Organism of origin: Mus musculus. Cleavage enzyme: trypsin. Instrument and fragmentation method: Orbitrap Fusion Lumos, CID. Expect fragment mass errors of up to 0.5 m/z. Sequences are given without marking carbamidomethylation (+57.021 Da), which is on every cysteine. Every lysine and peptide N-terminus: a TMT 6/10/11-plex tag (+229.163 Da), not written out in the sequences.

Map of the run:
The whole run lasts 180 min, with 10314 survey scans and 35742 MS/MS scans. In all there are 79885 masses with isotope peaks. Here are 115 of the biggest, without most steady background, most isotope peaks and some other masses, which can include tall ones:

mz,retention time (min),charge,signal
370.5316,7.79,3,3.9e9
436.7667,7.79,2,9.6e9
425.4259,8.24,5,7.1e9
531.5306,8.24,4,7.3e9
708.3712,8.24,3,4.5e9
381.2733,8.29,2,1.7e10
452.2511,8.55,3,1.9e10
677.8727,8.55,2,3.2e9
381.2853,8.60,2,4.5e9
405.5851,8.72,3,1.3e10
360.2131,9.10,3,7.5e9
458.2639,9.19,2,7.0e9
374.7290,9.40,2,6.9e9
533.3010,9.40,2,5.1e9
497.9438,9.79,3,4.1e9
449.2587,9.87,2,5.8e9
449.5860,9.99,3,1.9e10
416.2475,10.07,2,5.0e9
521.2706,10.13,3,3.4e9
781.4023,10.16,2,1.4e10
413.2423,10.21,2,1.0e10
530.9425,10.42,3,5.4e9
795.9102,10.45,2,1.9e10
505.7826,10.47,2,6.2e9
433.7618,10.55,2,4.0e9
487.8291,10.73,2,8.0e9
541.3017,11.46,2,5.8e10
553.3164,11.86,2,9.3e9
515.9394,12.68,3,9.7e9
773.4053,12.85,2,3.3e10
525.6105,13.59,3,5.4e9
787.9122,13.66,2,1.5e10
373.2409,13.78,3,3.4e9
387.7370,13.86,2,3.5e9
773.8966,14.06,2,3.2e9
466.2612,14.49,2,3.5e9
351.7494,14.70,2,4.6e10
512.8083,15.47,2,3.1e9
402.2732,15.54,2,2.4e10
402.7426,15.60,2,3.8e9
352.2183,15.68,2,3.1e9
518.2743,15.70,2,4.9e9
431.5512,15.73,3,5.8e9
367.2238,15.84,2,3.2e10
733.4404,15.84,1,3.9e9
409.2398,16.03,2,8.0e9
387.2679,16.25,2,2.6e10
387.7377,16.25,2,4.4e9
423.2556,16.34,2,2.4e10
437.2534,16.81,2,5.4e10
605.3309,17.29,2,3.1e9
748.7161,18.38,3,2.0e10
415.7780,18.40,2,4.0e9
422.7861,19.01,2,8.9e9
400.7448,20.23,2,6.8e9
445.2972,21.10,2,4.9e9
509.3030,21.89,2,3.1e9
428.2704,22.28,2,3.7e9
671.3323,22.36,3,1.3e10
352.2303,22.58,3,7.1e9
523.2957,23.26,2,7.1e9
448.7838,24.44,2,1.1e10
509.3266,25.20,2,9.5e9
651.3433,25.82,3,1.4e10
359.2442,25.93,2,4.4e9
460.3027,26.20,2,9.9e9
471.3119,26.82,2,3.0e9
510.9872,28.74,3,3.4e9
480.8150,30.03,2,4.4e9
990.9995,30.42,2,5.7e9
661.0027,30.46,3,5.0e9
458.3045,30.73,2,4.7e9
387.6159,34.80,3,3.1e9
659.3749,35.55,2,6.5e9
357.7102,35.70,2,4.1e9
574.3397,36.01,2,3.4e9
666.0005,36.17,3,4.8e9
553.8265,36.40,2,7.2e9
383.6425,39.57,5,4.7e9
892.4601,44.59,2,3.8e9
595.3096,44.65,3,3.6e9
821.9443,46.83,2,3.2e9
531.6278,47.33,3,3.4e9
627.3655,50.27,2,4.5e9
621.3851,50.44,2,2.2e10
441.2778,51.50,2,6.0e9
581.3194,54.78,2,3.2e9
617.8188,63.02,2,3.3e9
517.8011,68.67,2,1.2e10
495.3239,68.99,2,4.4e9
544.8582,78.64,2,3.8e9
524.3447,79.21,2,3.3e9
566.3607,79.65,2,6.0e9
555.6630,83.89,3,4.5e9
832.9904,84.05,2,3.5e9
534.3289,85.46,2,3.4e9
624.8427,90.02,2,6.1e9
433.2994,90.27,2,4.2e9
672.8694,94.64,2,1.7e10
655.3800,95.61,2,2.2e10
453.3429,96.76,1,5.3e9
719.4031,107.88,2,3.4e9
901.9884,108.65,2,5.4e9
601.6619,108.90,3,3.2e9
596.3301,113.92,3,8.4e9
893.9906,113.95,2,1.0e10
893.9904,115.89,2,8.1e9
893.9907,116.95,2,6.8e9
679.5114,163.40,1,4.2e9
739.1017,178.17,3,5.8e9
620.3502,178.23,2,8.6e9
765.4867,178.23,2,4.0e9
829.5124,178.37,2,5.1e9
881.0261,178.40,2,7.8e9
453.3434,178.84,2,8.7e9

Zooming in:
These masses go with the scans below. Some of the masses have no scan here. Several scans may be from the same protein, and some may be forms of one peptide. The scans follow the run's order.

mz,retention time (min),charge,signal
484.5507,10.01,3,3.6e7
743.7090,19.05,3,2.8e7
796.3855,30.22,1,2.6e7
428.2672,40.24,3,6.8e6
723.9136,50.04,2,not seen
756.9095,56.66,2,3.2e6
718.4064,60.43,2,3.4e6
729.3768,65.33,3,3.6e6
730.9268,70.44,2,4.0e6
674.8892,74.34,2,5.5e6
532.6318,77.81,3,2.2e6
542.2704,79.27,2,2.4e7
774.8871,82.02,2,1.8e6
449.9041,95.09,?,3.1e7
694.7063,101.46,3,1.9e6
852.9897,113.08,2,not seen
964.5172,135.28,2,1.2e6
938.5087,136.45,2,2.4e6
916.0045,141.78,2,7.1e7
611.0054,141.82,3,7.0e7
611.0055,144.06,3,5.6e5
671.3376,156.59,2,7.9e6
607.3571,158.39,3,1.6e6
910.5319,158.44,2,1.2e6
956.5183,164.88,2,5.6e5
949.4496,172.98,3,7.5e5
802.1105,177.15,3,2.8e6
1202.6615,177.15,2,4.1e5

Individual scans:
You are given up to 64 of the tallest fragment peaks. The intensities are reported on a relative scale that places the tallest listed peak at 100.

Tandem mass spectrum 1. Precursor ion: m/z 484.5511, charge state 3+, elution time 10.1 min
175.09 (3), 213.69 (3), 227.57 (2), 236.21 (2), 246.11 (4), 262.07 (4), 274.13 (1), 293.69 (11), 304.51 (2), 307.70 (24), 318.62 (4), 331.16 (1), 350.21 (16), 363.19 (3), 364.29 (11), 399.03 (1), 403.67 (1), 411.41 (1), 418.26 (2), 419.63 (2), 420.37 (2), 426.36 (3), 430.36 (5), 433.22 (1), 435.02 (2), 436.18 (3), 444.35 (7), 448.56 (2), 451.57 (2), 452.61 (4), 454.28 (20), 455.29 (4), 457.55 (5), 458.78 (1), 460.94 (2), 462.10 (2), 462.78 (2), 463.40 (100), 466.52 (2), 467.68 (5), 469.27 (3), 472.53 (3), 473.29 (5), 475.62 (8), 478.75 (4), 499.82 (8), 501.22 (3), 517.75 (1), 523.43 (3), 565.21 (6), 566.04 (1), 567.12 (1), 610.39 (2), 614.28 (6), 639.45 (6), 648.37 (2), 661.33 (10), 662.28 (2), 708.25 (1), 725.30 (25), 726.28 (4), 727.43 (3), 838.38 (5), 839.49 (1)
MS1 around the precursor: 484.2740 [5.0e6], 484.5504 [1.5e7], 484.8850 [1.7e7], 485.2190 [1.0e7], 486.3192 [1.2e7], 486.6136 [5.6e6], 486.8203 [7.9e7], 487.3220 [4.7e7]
Rank 1: SHCICM(+15.99)NER (99%)
Peaks accounted for: 725.30 is y5, 307.70 is b3++, 454.28 is b2, 364.29 is b4++, 499.82 is y7++, 444.35 is b5++, 565.21 is y4, 614.28 is b3, 639.45 is b8++, 838.38 is y6, 726.28 is y5 isotope, 455.29 is b2 isotope, 363.19 is y5++, 175.09 is y1, 426.36 is a2, 418.26 is y3, 839.49 is y6 isotope, 566.04 is y4 isotope

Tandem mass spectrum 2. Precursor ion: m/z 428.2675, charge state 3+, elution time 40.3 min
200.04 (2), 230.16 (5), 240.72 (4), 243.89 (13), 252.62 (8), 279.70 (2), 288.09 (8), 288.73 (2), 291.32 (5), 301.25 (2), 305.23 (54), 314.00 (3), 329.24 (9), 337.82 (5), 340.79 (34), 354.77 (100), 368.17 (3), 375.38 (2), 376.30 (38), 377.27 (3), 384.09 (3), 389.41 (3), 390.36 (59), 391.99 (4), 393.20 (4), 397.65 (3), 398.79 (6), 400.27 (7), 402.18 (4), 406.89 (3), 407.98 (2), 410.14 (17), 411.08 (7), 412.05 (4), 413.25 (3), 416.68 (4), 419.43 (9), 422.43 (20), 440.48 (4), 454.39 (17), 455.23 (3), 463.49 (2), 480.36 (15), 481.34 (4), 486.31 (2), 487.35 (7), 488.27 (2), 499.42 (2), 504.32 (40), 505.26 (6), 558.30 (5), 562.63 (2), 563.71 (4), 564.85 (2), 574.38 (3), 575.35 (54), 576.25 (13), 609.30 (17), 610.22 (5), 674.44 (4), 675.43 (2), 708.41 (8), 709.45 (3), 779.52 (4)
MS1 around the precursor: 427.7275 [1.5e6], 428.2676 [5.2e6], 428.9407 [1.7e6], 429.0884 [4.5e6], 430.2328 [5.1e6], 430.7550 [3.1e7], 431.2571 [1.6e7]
Rank 1: LHEVAQK (99%)
Peaks accounted for: 354.77 is b4++, 390.36 is b5++, 305.23 is b3++, 575.35 is y3, 504.32 is y2, 376.30 is y1, 422.43 is precursor-H2O+++, 454.39 is b6++, 609.30 is b3, 480.36 is b2, 576.25 is y3 isotope, 708.41 is b4, 505.26 is y2 isotope, 610.22 is b3 isotope, 337.82 is y4++, 558.30 is y3-NH3, 779.52 is b5, 674.44 is y4, 481.34 is b2 isotope, 709.45 is b4 isotope, 377.27 is y1 isotope, 486.31 is y2-H2O, 675.43 is y4 isotope

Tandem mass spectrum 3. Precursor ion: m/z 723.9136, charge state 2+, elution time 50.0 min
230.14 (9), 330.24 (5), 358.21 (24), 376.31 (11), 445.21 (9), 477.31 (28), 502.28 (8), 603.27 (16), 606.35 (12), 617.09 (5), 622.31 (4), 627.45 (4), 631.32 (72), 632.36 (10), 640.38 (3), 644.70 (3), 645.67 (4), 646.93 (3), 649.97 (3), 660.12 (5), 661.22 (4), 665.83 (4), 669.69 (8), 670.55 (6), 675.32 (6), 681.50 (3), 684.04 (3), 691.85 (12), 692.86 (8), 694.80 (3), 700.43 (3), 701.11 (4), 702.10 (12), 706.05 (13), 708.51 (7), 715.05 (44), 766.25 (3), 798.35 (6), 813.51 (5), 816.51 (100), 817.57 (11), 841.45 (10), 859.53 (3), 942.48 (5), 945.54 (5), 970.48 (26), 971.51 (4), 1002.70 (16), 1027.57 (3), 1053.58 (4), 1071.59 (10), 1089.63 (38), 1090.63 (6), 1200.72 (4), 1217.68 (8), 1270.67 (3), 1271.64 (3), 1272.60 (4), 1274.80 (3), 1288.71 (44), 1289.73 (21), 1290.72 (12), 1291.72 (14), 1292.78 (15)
Rank 1: QSGEPLETK (99%)
Peaks accounted for: 816.51 is y5, 631.32 is b4, 715.05 is precursor-H2O++, 1089.63 is y8, 477.31 is y2, 970.48 is b7, 358.21 is b1, 1002.70 is y7, 606.35 is y3, 817.57 is y5 isotope, 376.31 is y1, 1071.59 is b8, 841.45 is b6, 632.36 is b4 isotope, 445.21 is b2, 502.28 is b3, 1090.63 is y8 isotope, 813.51 is a6, 330.24 is a1, 945.54 is y6, 942.48 is a7, 971.51 is b7 isotope, 1053.58 is b8-H2O, 700.43 is a5

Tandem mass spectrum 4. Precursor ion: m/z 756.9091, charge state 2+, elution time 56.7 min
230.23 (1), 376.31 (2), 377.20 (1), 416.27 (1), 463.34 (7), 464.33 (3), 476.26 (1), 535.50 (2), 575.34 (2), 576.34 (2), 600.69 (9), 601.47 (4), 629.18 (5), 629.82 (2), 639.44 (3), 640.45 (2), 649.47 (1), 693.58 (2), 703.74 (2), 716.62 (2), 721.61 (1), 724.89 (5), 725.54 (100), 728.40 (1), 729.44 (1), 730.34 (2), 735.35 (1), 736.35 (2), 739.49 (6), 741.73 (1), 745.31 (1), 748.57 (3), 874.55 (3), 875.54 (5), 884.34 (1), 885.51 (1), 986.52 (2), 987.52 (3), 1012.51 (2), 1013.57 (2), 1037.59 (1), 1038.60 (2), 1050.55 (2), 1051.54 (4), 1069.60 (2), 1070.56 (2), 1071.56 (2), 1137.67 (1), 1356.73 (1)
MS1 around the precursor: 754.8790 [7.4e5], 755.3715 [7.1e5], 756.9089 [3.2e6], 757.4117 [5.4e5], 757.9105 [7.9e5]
Rank 1: M(+15.99)VYPQADSK (90%)
Peaks accounted for: 463.34 is y2, 874.55 is y6, 639.44 is b3, 376.31 is y1

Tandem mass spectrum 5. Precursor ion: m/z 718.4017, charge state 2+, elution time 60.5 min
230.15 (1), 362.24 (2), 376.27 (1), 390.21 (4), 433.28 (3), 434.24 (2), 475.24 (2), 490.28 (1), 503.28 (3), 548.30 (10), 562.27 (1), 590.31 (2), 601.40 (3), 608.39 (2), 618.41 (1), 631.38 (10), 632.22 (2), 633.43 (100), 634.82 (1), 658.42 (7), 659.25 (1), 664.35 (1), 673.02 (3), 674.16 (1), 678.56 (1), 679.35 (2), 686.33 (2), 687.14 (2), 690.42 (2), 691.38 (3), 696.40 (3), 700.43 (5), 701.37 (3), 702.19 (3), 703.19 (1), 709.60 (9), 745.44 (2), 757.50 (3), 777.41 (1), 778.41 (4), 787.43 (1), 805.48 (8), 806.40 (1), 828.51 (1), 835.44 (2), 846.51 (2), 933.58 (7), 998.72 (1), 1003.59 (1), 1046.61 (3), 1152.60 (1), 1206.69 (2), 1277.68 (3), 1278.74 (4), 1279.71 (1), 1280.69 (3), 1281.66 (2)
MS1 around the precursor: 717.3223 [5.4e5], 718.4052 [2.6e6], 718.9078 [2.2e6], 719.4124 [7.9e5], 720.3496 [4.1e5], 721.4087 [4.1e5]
Rank 1: CISTNPTGK (99%)
Peaks accounted for: 631.38 is y4, 709.60 is precursor-H2O++, 805.48 is b5, 933.58 is y7, 390.21 is b1, 1046.61 is y8, 433.28 is y2, 691.38 is b4, 503.28 is b2, 846.51 is y6, 590.31 is b3, 632.22 is y4 isotope, 376.27 is y1, 806.40 is b5 isotope, 787.43 is b5-H2O

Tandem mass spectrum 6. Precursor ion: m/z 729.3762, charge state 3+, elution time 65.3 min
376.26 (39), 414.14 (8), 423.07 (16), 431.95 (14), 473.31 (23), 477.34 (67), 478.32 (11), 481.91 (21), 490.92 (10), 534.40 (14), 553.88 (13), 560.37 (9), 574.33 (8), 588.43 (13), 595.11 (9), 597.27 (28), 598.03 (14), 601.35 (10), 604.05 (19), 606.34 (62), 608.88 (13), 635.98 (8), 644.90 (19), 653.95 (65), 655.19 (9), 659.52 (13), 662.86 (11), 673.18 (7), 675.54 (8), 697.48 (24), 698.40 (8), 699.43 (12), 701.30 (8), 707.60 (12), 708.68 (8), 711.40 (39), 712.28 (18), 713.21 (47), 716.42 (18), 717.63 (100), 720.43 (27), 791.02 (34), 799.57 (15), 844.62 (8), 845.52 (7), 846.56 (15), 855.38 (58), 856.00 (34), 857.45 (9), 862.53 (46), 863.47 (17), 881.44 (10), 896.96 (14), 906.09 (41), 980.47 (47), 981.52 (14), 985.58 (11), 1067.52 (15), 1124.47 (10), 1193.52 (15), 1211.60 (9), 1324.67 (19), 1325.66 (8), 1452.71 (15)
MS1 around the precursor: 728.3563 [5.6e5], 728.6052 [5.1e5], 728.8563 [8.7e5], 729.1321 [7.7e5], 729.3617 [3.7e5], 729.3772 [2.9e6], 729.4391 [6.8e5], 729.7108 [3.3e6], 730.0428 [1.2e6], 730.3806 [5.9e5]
Rank 1: STDSSSSVSGSLQQETK (99%)
Peaks accounted for: 477.34 is y2, 606.34 is y3, 855.38 is b15++, 980.47 is b8, 862.53 is y5, 906.09 is b16++, 376.26 is y1, 791.02 is b14++, 597.27 is b11-H2O++, 481.91 is b8-H2O++, 604.05 is y9++, 1324.67 is b12, 716.42 is y4-H2O, 863.47 is y5 isotope, 1067.52 is b9, 1452.71 is b13, 1193.52 is b11-H2O, 846.56 is b15-H2O++, 431.95 is y5++, 534.40 is b9++, 981.52 is b8 isotope, 896.96 is b16-H2O++, 588.43 is y3-H2O, 553.88 is b10-H2O++, 478.32 is y2 isotope, 662.86 is b12++, 881.44 is b7, 1124.47 is b10, 490.92 is b8++, 560.37 is y8++, 1211.60 is b11, 1325.66 is b12 isotope

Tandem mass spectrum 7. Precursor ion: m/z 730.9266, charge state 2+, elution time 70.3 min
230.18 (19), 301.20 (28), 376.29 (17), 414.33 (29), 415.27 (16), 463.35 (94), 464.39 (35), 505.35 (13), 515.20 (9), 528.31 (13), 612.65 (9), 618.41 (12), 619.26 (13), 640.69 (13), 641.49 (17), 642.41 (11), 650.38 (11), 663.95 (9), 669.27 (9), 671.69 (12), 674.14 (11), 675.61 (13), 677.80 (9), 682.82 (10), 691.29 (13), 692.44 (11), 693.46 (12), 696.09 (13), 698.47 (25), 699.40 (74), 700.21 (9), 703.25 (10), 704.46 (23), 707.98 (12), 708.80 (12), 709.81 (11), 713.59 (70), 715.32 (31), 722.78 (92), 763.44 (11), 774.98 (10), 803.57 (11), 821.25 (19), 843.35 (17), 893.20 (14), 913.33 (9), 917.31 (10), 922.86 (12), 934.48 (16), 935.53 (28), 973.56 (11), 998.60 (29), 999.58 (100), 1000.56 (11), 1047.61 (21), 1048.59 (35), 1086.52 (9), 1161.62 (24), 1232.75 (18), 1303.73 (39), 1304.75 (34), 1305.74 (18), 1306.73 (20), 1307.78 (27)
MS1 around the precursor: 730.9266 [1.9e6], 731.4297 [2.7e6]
Rank 1: AILNQNDSK (99%)
Peaks accounted for: 463.35 is y2, 722.78 is precursor-NH3++, 464.39 is y2 isotope, 998.60 is b7, 414.33 is b2, 301.20 is b1, 1047.61 is y7, 641.49 is b4, 376.29 is y1, 934.48 is y6, 692.44 is y4

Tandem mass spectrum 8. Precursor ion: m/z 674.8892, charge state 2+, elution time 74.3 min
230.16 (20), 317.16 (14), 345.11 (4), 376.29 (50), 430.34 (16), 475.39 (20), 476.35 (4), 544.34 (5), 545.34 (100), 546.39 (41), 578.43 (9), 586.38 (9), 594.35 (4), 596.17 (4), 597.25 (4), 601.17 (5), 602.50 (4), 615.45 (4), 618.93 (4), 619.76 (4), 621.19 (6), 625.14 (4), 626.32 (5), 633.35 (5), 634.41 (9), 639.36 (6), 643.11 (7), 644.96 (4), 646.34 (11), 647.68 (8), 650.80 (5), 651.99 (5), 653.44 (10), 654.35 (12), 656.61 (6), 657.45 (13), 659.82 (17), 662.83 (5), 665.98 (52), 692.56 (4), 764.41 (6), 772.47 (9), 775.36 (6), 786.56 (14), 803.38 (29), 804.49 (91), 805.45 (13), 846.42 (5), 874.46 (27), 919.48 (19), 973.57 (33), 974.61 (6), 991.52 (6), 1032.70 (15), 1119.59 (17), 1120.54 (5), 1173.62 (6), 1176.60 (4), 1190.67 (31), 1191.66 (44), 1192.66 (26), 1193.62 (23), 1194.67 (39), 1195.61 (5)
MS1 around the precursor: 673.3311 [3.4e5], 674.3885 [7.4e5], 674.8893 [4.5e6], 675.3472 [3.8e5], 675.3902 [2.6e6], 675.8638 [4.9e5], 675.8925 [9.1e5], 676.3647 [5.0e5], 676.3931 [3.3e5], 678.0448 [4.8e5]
Rank 1: SLDEEAVK (99%)
Peaks accounted for: 545.34 is b3, 804.49 is y5, 665.98 is precursor-H2O++, 376.29 is y1, 973.57 is b7, 803.38 is b5, 874.46 is b6, 475.39 is y2, 919.48 is y6, 430.34 is b2, 1032.70 is y7, 317.16 is b1, 786.56 is y5-H2O, 805.45 is y5 isotope, 657.45 is y4-H2O, 646.34 is a4, 974.61 is b7 isotope, 846.42 is a6, 476.35 is y2 isotope

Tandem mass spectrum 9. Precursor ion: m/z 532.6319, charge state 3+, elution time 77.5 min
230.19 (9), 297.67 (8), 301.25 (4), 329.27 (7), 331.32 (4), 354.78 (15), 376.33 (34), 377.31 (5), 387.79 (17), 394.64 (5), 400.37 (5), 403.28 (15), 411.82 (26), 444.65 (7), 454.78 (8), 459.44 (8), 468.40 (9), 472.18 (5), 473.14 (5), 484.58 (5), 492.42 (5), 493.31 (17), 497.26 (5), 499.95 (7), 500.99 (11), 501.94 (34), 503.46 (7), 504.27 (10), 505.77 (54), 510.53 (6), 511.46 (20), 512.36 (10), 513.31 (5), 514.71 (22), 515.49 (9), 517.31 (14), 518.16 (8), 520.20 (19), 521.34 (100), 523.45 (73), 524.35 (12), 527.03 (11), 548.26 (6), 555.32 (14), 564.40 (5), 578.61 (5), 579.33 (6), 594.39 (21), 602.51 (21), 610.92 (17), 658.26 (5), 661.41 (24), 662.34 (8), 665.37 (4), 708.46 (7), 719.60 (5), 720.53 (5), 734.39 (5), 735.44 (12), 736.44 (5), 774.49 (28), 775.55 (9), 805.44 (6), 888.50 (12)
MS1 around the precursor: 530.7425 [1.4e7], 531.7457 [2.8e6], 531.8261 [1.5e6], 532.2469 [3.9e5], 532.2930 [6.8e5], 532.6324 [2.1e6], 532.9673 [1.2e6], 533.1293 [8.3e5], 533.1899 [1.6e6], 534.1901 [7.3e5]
Rank 1: SSGSLLNNAM(+15.99)K (99%)
Peaks accounted for: 523.45 is y2, 501.94 is b8++, 376.33 is y1, 774.49 is b6, 411.82 is y5++, 661.41 is b5, 594.39 is y3, 610.92 is b10++, 387.79 is b6++, 354.78 is y4++, 524.35 is y2 isotope, 888.50 is b7, 527.03 is precursor-H2O+++, 468.40 is y6++, 775.55 is b6 isotope, 297.67 is y3++, 662.34 is b5 isotope, 708.46 is y4, 548.26 is b4, 805.44 is y5-NH3, 377.31 is y1 isotope, 331.32 is b5++

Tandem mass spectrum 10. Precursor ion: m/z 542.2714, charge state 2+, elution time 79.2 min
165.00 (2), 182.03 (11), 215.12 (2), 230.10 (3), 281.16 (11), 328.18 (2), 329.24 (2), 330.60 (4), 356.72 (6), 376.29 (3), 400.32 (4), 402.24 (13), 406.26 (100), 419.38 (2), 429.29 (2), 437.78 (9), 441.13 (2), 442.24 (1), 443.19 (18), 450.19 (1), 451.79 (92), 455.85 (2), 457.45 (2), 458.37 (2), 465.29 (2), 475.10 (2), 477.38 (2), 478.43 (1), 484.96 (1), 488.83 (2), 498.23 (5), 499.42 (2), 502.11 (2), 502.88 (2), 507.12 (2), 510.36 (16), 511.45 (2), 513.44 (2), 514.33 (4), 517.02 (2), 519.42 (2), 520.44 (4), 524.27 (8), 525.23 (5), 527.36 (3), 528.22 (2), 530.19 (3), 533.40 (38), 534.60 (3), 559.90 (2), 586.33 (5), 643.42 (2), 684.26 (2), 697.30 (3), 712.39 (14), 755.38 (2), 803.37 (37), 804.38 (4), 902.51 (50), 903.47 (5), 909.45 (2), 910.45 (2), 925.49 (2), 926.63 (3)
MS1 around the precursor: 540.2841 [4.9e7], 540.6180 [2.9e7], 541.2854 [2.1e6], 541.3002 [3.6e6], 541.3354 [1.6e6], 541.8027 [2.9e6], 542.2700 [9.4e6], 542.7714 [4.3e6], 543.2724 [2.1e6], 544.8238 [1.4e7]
Rank 1: VAGEGCVY (99%)
Peaks accounted for: 902.51 is b7, 533.40 is precursor-H2O++, 803.37 is b6, 281.16 is y2, 182.03 is y1, 586.33 is b4, 903.47 is b7 isotope, 498.23 is y4, 400.32 is b2, 804.38 is b6 isotope, 684.26 is y6, 329.24 is b1, 755.38 is y7, 499.42 is y4 isotope

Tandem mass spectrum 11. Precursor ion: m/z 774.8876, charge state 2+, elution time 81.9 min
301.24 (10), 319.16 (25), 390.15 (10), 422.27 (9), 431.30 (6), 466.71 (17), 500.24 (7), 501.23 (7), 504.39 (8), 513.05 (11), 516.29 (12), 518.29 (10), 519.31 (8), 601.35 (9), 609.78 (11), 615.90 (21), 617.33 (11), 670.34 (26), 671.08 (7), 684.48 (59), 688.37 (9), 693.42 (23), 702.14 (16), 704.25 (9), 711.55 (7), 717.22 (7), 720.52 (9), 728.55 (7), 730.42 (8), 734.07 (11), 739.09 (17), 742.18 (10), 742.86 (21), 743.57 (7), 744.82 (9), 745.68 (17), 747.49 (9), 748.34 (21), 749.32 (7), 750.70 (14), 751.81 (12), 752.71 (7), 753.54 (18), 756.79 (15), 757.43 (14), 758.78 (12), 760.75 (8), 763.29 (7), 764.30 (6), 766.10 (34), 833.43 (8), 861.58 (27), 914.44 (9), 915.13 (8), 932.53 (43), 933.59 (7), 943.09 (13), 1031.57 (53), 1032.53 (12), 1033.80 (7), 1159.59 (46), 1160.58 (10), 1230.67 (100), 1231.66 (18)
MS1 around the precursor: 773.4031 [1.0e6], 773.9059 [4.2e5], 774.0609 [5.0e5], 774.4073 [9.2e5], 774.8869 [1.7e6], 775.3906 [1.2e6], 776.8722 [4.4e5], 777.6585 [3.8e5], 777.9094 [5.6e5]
Rank 1: CEQTLAVQAHY (99%)
Peaks accounted for: 1230.67 is b9, 684.48 is b10++, 1031.57 is b7, 1159.59 is y10, 932.53 is b6, 766.10 is precursor-H2O++, 861.58 is b5, 319.16 is y2, 748.34 is b4, 1231.66 is b9 isotope, 1032.53 is b7 isotope, 617.33 is y5, 518.29 is y4, 1160.58 is y10 isotope, 390.15 is y3 or b1, 301.24 is y2-H2O, 914.44 is b6-H2O, 688.37 is y6, 519.31 is b2, 833.43 is a5, 730.42 is b4-H2O, 500.24 is y4-H2O, 749.32 is b4 isotope, 933.59 is b6 isotope

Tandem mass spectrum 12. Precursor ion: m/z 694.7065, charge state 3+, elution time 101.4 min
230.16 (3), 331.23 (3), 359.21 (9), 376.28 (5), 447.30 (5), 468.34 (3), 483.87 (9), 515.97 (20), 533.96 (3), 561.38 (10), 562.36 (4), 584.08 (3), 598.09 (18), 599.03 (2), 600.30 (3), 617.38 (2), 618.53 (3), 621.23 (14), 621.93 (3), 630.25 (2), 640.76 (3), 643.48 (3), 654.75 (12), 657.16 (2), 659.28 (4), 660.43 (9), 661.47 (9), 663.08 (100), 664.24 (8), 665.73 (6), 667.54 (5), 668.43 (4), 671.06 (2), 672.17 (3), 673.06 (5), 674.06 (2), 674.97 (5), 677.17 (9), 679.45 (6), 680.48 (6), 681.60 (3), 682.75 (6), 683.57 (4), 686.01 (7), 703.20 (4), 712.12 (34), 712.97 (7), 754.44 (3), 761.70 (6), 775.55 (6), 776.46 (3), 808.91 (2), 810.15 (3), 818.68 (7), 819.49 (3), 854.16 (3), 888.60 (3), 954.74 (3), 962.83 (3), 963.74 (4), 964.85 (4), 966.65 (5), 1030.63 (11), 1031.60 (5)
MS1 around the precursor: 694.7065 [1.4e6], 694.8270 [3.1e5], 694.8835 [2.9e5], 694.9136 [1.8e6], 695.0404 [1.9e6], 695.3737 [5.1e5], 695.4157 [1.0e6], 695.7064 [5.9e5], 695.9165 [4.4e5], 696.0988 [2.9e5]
Rank 1: RQEYEMQLDVNAK (99%)
Peaks accounted for: 712.12 is b9++, 598.09 is b7++, 654.75 is b8++, 561.38 is y3, 660.43 is y4, 359.21 is y1-NH3, 775.55 is y5, 447.30 is y2, 376.28 is y1, 562.36 is y3 isotope, 776.46 is y5 isotope, 888.60 is y6, 533.96 is b6++

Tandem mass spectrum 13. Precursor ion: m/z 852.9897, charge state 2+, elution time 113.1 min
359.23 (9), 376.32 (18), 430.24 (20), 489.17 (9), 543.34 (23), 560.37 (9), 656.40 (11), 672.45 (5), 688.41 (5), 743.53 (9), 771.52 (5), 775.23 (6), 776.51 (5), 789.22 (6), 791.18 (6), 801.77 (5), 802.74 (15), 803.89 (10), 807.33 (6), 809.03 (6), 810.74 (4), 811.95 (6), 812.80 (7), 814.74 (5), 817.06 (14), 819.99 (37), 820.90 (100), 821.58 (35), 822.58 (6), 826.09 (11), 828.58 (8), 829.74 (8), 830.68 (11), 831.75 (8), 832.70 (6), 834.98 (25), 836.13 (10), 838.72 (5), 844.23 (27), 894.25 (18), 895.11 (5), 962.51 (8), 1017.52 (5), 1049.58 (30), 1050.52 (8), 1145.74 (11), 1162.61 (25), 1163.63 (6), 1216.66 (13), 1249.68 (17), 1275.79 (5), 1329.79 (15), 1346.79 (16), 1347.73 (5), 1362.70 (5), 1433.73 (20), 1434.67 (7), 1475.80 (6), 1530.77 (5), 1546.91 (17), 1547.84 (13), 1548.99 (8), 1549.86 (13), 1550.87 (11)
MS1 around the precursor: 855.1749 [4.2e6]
Rank 1: EAILSCNQALK (99%)
Peaks accounted for: 1049.58 is y7, 844.23 is precursor-H2O++, 1162.61 is y8, 543.34 is b3, 430.24 is b2, 376.32 is y1, 1346.79 is y10, 1329.79 is b10 or y10-NH3, 1216.66 is b9, 656.40 is b4, 1145.74 is b8, 359.23 is b1, 743.53 is b5, 560.37 is y3, 1050.52 is y7 isotope, 962.51 is y6, 1163.63 is y8 isotope, 1017.52 is b7, 1347.73 is y10 isotope, 688.41 is y4, 1275.79 is y9

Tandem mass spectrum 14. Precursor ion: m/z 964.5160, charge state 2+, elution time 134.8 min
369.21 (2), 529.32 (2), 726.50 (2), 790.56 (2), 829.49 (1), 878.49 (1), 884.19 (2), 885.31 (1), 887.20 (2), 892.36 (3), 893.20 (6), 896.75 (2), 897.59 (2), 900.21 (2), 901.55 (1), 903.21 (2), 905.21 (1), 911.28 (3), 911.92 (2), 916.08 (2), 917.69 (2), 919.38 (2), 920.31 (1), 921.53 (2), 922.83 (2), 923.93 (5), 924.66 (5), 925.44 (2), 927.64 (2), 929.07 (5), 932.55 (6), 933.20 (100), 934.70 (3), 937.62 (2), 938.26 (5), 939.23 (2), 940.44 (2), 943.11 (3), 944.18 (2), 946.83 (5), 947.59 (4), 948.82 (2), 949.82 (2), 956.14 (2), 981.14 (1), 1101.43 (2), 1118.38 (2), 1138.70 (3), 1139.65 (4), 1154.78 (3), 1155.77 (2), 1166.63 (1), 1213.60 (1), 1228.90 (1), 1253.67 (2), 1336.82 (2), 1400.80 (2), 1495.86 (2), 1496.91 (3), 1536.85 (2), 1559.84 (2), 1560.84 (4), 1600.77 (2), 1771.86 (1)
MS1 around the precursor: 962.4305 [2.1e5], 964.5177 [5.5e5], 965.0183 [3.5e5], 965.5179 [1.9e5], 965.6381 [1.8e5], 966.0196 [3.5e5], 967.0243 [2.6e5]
Rank 1: VAEM(+15.99)NPNVNVFVPPR (30%)
Peaks accounted for: 1138.70 is y10, 529.32 is b3, 369.21 is y3, 790.56 is b5

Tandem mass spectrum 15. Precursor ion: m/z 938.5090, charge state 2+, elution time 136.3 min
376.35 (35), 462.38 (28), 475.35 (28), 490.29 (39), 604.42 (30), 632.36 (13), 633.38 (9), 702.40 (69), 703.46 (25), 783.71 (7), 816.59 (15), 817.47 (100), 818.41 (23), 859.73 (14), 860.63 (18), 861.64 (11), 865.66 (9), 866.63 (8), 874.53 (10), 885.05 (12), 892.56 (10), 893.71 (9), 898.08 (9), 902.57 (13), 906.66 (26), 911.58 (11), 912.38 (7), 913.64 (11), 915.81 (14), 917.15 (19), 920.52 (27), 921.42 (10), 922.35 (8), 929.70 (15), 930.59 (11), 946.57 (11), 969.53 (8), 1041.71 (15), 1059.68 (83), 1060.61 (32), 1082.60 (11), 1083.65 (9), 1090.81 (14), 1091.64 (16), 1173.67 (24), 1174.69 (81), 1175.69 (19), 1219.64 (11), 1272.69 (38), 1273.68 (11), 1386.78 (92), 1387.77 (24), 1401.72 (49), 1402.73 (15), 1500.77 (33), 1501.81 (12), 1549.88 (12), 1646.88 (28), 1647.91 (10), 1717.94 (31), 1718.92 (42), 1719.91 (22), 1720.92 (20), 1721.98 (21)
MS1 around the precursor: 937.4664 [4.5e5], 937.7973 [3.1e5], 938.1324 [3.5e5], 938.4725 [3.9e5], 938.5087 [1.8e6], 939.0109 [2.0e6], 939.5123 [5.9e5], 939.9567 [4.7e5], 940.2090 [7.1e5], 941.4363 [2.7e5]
Rank 1: PYPDDENLVEVK (99%)
Peaks accounted for: 817.47 is b5, 1386.78 is y10, 1059.68 is y7, 1174.69 is y8, 702.40 is b4, 1401.72 is b10, 490.29 is b2, 1272.69 is b9, 376.35 is y1, 1500.77 is b11, 604.42 is y3, 475.35 is y2, 462.38 is a2, 703.46 is y4, 1387.77 is y10 isotope, 1173.67 is b8, 818.41 is b5 isotope, 1175.69 is y8 isotope, 1041.71 is y7-H2O, 929.70 is precursor-H2O++, 816.59 is y5, 1402.73 is b10 isotope, 1501.81 is b11 isotope, 1549.88 is y11, 913.64 is y6-NH3, 946.57 is b6, 930.59 is y6, 1273.68 is b9 isotope

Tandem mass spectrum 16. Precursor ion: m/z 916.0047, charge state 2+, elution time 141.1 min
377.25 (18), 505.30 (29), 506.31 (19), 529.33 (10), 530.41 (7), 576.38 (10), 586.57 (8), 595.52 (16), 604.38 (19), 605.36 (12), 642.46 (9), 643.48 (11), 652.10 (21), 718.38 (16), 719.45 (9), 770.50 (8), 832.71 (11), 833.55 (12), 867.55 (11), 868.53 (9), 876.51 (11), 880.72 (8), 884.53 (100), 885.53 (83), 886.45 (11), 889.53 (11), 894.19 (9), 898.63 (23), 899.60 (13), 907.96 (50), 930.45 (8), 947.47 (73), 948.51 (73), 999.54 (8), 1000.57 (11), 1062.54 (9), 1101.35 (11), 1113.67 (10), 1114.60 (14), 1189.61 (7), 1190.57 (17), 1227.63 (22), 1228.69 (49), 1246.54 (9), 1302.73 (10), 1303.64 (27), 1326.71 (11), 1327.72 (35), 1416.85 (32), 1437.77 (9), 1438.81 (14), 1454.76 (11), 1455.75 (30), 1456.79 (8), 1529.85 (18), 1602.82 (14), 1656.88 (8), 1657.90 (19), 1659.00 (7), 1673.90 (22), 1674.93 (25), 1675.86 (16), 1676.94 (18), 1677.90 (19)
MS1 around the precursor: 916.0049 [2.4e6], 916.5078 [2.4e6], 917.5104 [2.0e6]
Rank 1: FQVNNDNQLLLQR (99%)
Peaks accounted for: 884.53 is y7, 947.47 is b6, 907.96 is precursor-NH3++, 505.30 is b2, 1227.63 is y10, 604.38 is b3, 377.25 is b1, 718.38 is b4, 1454.76 is y12, 1326.71 is y11, 867.55 is y7-NH3, 529.33 is y4, 576.38 is a3, 1113.67 is y9, 1302.73 is b9, 719.45 is b4 isotope, 1437.77 is y12-NH3, 642.46 is y5, 770.50 is y6, 1656.88 is b12, 999.54 is y8, 930.45 is b6-NH3, 1189.61 is b8

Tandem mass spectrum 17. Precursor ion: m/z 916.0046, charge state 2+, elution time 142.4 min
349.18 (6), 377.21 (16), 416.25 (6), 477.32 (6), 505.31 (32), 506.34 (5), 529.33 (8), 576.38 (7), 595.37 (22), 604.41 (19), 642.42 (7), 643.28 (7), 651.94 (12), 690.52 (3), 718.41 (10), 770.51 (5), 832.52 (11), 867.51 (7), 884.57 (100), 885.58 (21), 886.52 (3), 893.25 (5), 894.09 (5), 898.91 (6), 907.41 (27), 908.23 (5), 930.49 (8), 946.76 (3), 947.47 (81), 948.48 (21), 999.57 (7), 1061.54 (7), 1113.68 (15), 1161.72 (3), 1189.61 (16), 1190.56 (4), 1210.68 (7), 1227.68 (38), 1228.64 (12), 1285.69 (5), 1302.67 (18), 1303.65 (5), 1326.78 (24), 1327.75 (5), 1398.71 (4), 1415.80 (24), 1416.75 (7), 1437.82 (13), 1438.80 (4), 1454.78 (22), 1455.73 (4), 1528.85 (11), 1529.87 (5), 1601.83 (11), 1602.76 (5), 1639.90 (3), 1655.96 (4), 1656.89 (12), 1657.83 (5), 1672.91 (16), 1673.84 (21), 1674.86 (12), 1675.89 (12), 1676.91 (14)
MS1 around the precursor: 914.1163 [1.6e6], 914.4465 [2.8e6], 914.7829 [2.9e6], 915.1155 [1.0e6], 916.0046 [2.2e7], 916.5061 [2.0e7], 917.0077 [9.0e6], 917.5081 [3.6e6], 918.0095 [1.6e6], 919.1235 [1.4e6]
Same precursor as scan 16. Shared peaks include that scan's y5, y6, y7, y8, y9, y10, y11 and y12.
Rank 1: FQVNNDNQLLLQR (99%)
Peaks accounted for: 884.57 is y7, 947.47 is b6, 1227.68 is y10, 505.31 is b2, 1415.80 is b10, 1326.78 is y11, 1454.78 is y12, 948.48 is b6 isotope, 885.58 is y7 isotope, 604.41 is b3, 1302.67 is b9, 377.21 is b1, 1189.61 is b8, 1113.68 is y9, 1437.82 is y12-NH3, 1656.89 is b12, 1228.64 is y10 isotope, 1528.85 is b11, 832.52 is b5, 718.41 is b4, 930.49 is b6-NH3, 529.33 is y4, 867.51 is y7-NH3, 999.57 is y8, 1210.68 is y10-NH3, 1416.75 is b10 isotope, 1061.54 is b7, 576.38 is a3, 642.42 is y5, 349.18 is a1, 416.25 is y3, 477.32 is a2, 1285.69 is b9-NH3, 770.51 is y6, 1327.75 is y11 isotope, 1657.83 is b12 isotope, 1303.65 is b9 isotope, 1529.87 is b11 isotope, 506.34 is b2 isotope, 1455.73 is y12 isotope, 1190.56 is b8 isotope, 1438.80 is y12-NH3 isotope, 1398.71 is b10-NH3, 690.52 is a4, 1639.90 is b12-NH3

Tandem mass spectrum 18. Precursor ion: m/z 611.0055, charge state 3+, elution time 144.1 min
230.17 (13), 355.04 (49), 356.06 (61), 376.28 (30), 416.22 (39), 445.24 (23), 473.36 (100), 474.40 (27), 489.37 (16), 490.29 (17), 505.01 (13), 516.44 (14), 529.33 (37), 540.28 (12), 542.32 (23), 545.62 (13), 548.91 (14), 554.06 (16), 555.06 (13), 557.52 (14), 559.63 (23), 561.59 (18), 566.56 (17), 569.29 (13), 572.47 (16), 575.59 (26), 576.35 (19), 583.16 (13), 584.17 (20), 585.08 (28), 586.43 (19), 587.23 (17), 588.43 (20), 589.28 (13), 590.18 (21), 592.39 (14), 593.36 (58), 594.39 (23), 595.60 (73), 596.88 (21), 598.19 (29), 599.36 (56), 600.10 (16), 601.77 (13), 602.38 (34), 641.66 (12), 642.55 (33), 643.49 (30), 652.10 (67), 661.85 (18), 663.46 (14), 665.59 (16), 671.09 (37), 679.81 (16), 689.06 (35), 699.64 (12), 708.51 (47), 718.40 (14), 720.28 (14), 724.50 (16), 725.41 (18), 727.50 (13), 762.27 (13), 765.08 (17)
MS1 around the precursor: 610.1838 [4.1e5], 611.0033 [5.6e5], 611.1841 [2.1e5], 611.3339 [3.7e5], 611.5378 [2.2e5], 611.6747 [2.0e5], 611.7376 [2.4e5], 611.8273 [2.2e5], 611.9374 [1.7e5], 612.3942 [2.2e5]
Same neutral mass as scan 17, at another charge, but 2 min later. The peaks in common include that scan's b4, y3, y4 and y5.
Rank 1: FQVNNDNQLLLQR (90%)
Peaks accounted for: 595.60 is b8++, 652.10 is b9++, 708.51 is b10++, 416.22 is y3, 529.33 is y4, 642.55 is y5, 586.43 is b3-H2O or b8-H2O++, 765.08 is b11++, 718.40 is b4, 557.52 is y9++

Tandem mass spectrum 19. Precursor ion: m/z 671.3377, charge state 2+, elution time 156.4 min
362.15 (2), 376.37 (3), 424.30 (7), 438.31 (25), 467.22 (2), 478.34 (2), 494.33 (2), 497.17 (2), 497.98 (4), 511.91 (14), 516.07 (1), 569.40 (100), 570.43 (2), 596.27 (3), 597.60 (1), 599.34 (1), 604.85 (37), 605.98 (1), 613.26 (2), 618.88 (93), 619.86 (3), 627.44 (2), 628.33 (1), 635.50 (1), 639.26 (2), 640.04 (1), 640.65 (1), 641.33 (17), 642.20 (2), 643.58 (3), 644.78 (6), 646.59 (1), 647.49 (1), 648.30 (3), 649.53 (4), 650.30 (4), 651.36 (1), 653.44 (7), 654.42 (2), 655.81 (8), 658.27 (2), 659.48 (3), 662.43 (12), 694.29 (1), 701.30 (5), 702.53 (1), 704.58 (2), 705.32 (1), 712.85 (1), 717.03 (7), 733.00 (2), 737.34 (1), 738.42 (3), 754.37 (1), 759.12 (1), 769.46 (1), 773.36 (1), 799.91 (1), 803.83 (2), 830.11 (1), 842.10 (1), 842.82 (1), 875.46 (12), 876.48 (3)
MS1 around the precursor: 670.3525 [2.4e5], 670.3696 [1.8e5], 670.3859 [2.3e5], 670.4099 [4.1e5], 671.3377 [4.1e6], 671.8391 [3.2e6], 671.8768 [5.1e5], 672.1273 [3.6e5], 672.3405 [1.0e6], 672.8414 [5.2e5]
Rank 1: TYFPHFDVS (99%)
Peaks accounted for: 569.40 is b7++, 618.88 is b8++, 438.31 is b5++, 641.33 is b3, 511.91 is b6++, 662.43 is precursor-H2O++, 875.46 is b5, 701.30 is y6, 738.42 is b4, 876.48 is b5 isotope, 642.20 is b3 isotope

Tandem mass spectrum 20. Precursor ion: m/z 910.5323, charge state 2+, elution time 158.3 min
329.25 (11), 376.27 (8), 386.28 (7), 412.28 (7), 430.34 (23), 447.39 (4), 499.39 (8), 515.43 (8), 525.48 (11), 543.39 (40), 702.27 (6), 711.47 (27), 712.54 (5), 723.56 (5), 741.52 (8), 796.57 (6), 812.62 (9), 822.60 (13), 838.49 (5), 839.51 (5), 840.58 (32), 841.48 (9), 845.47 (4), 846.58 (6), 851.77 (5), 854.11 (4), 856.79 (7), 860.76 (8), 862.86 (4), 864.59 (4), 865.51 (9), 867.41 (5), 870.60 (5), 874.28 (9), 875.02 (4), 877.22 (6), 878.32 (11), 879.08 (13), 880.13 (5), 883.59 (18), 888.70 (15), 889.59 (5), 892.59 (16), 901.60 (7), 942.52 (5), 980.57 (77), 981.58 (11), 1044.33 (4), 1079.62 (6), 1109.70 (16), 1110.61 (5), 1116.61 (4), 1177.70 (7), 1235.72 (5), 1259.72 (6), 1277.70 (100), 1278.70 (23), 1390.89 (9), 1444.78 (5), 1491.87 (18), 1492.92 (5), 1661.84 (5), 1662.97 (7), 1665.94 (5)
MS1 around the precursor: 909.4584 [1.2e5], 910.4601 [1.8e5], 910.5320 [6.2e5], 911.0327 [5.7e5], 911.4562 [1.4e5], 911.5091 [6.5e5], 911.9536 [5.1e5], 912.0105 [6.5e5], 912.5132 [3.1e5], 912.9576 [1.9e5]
Rank 1: VTLPTVPGDYTAK (99%)
Peaks accounted for: 1277.70 is y10, 980.57 is y7, 543.39 is b3, 840.58 is b6, 711.47 is y4, 430.34 is b2, 1278.70 is y10 isotope, 1491.87 is y12, 883.59 is y6, 1109.70 is b9, 822.60 is b6-H2O, 981.58 is y7 isotope, 329.25 is b1, 525.48 is b3-H2O, 812.62 is a6, 841.48 is b6 isotope, 865.51 is y6-H2O, 1390.89 is y11, 515.43 is a3, 376.27 is y1, 741.52 is b5, 901.60 is precursor-H2O++, 412.28 is b2-H2O, 1079.62 is y8, 1259.72 is y10-H2O, 1444.78 is b12, 1110.61 is b9 isotope, 1492.92 is y12 isotope, 712.54 is y4 isotope, 723.56 is b5-H2O, 447.39 is y2

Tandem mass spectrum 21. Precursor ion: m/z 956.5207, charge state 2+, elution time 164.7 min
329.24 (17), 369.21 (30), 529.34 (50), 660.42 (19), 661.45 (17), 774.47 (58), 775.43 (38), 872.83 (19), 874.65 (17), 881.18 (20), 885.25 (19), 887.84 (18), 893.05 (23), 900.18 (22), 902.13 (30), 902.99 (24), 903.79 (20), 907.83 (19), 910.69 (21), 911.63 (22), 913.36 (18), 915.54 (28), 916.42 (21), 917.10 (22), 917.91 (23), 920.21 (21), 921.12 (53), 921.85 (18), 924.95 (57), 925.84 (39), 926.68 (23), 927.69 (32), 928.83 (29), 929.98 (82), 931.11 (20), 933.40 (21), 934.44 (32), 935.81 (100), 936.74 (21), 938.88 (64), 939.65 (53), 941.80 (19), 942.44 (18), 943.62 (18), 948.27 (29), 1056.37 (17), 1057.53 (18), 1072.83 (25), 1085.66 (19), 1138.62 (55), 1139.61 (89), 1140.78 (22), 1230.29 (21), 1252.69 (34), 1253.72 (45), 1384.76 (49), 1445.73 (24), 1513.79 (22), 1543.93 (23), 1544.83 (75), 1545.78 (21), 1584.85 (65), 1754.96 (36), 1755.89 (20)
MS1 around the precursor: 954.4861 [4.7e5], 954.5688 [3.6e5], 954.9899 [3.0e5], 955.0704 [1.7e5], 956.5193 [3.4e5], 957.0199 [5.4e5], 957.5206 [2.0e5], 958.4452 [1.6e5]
Rank 1: VAEMNPNVNVFVPPR (50%)
Peaks accounted for: 774.47 is b5, 1138.62 is y10, 529.34 is b3, 1252.69 is y11, 927.69 is y8, 369.21 is y3, 1543.93 is b12, 660.42 is b4, 329.24 is b1

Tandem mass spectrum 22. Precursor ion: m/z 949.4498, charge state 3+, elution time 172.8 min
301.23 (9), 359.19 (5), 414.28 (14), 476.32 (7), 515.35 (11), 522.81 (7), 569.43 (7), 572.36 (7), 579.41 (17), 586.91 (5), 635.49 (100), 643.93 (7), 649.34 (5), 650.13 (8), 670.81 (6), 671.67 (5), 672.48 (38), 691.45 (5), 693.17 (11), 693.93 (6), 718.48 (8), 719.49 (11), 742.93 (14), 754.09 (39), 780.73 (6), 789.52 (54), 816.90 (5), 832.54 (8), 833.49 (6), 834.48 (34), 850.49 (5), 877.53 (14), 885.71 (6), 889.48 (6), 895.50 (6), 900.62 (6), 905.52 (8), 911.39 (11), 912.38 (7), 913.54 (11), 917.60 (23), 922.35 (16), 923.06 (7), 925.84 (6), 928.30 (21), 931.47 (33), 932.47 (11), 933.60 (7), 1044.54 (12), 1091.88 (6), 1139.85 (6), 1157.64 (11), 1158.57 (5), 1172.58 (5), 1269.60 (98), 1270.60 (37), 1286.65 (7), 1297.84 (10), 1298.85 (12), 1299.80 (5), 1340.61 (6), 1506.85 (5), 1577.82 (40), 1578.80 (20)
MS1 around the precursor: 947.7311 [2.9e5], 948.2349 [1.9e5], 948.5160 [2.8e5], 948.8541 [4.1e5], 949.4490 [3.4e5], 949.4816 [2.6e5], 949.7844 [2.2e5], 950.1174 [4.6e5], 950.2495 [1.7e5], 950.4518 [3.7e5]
Rank 1: CPEDSILIEGYAPPGECCPLPSR (90%)
Peaks accounted for: 635.49 is y11++, 1269.60 is y11, 789.52 is b12++, 1577.82 is b12, 754.09 is b11++, 672.48 is b10++, 1270.60 is y11 isotope, 931.47 is b6, 1578.80 is b12 isotope, 579.41 is b8++, 877.53 is b14-H2O++, 1044.54 is b7, 932.47 is b6 isotope, 913.54 is b6-H2O, 1157.64 is b8, 569.43 is y5, 1286.65 is b9, 889.48 is y7, 1340.61 is y12, 670.81 is y12++, 1158.57 is b8 isotope, 359.19 is y3, 1506.85 is b11, 1172.58 is y10, 586.91 is y10++

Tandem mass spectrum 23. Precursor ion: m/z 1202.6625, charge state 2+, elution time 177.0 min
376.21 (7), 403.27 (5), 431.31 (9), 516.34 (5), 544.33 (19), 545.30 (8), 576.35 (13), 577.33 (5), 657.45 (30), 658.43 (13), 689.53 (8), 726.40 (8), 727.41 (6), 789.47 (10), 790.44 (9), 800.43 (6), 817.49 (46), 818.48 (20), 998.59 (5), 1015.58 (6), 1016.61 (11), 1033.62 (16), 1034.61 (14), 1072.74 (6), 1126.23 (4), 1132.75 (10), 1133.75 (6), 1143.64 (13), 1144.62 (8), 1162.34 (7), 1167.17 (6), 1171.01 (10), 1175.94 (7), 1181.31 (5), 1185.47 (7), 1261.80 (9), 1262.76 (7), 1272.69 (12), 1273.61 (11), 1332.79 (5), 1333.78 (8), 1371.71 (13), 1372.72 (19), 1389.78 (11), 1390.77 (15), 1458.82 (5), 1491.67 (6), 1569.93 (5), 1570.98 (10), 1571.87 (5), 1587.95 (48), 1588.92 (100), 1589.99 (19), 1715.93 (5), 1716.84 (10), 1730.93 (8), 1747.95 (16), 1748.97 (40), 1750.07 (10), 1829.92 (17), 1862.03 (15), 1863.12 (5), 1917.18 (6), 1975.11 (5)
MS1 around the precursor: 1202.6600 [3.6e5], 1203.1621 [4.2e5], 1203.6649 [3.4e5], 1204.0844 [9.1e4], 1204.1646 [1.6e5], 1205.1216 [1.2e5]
Rank 1: NSLLCPTGAEVSEQISLK (99%)
Peaks accounted for: 1587.95 is y13, 817.49 is b5 or y5, 657.45 is b4, 544.33 is b3, 1372.72 is y11-NH3, 1747.95 is y14, 1033.62 is y7, 576.35 is y3, 658.43 is b4 isotope, 1143.64 is b9, 1371.71 is b11, 1272.69 is b10, 1389.78 is y11, 1016.61 is y7-NH3, 1273.61 is b10 isotope, 789.47 is a5, 1132.75 is y8, 431.31 is b2, 1261.80 is y9, 1730.93 is y14-NH3, 545.30 is b3 isotope, 1144.62 is b9 isotope, 689.53 is y4, 1262.76 is y9 isotope, 376.21 is y1, 1072.74 is b8, 1133.75 is y8 isotope, 800.43 is b5-NH3, 516.34 is a3, 1715.93 is b14, 403.27 is a2, 1332.79 is y10, 577.33 is y3 isotope, 998.59 is b7-NH3, 1458.82 is b12

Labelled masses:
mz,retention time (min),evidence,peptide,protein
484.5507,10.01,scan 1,SHCICM(+15.99)NER,A2m
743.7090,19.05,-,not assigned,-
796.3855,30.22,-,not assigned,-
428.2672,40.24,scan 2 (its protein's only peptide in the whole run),LHEVAQK,N4bp3 (rests on one peptide)
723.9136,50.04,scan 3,QSGEPLETK,Ighm
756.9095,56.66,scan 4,M(+15.99)VYPQADSK,Nup133
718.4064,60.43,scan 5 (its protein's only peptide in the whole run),CISTNPTGK,Cfhr1 (rests on one peptide)
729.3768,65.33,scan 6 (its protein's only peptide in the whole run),STDSSSSVSGSLQQETK,Caap1 (rests on one peptide)
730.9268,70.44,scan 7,AILNQNDSK,Gfm1
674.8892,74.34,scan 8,SLDEEAVK,A2m
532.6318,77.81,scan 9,SSGSLLNNAM(+15.99)K,A2m
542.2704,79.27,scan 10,VAGEGCVY,A2m
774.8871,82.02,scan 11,CEQTLAVQAHY,A2m
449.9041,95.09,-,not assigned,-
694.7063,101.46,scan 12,RQEYEMQLDVNAK,A2m
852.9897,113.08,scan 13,EAILSCNQALK,Skic3
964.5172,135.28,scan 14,VAEM(+15.99)NPNVNVFVPPR (only a guess),"Ighm, if the peptide is right"
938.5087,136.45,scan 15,PYPDDENLVEVK,Npepps
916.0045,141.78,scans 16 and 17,FQVNNDNQLLLQR,A2m
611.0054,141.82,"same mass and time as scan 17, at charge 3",FQVNNDNQLLLQR,A2m
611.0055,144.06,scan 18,FQVNNDNQLLLQR,A2m
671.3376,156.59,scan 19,TYFPHFDVS,Hba (or a close relative)
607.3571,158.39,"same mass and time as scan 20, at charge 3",VTLPTVPGDYTAK,A2m
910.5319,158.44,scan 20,VTLPTVPGDYTAK,A2m
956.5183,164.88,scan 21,VAEMNPNVNVFVPPR (uncertain),"Ighm, if the peptide is right"
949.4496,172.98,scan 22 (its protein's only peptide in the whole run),CPEDSILIEGYAPPGECCPLPSR,Crim1 (rests on one peptide)
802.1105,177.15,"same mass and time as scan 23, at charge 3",NSLLCPTGAEVSEQISLK,A2m
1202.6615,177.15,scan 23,NSLLCPTGAEVSEQISLK,A2m

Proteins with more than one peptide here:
- Scans 1, 8, 9, 10, 11, 12, 16, 17, 18, 20 and 23: 9 peptides of Alpha-2-macroglobulin-P (A2m, Q6GQT1). These scans cover residues 319-331, 476-486, 845-853, 917-934, 1082-1092, 1169-1176 and 1290-1323 of its 1474 residues.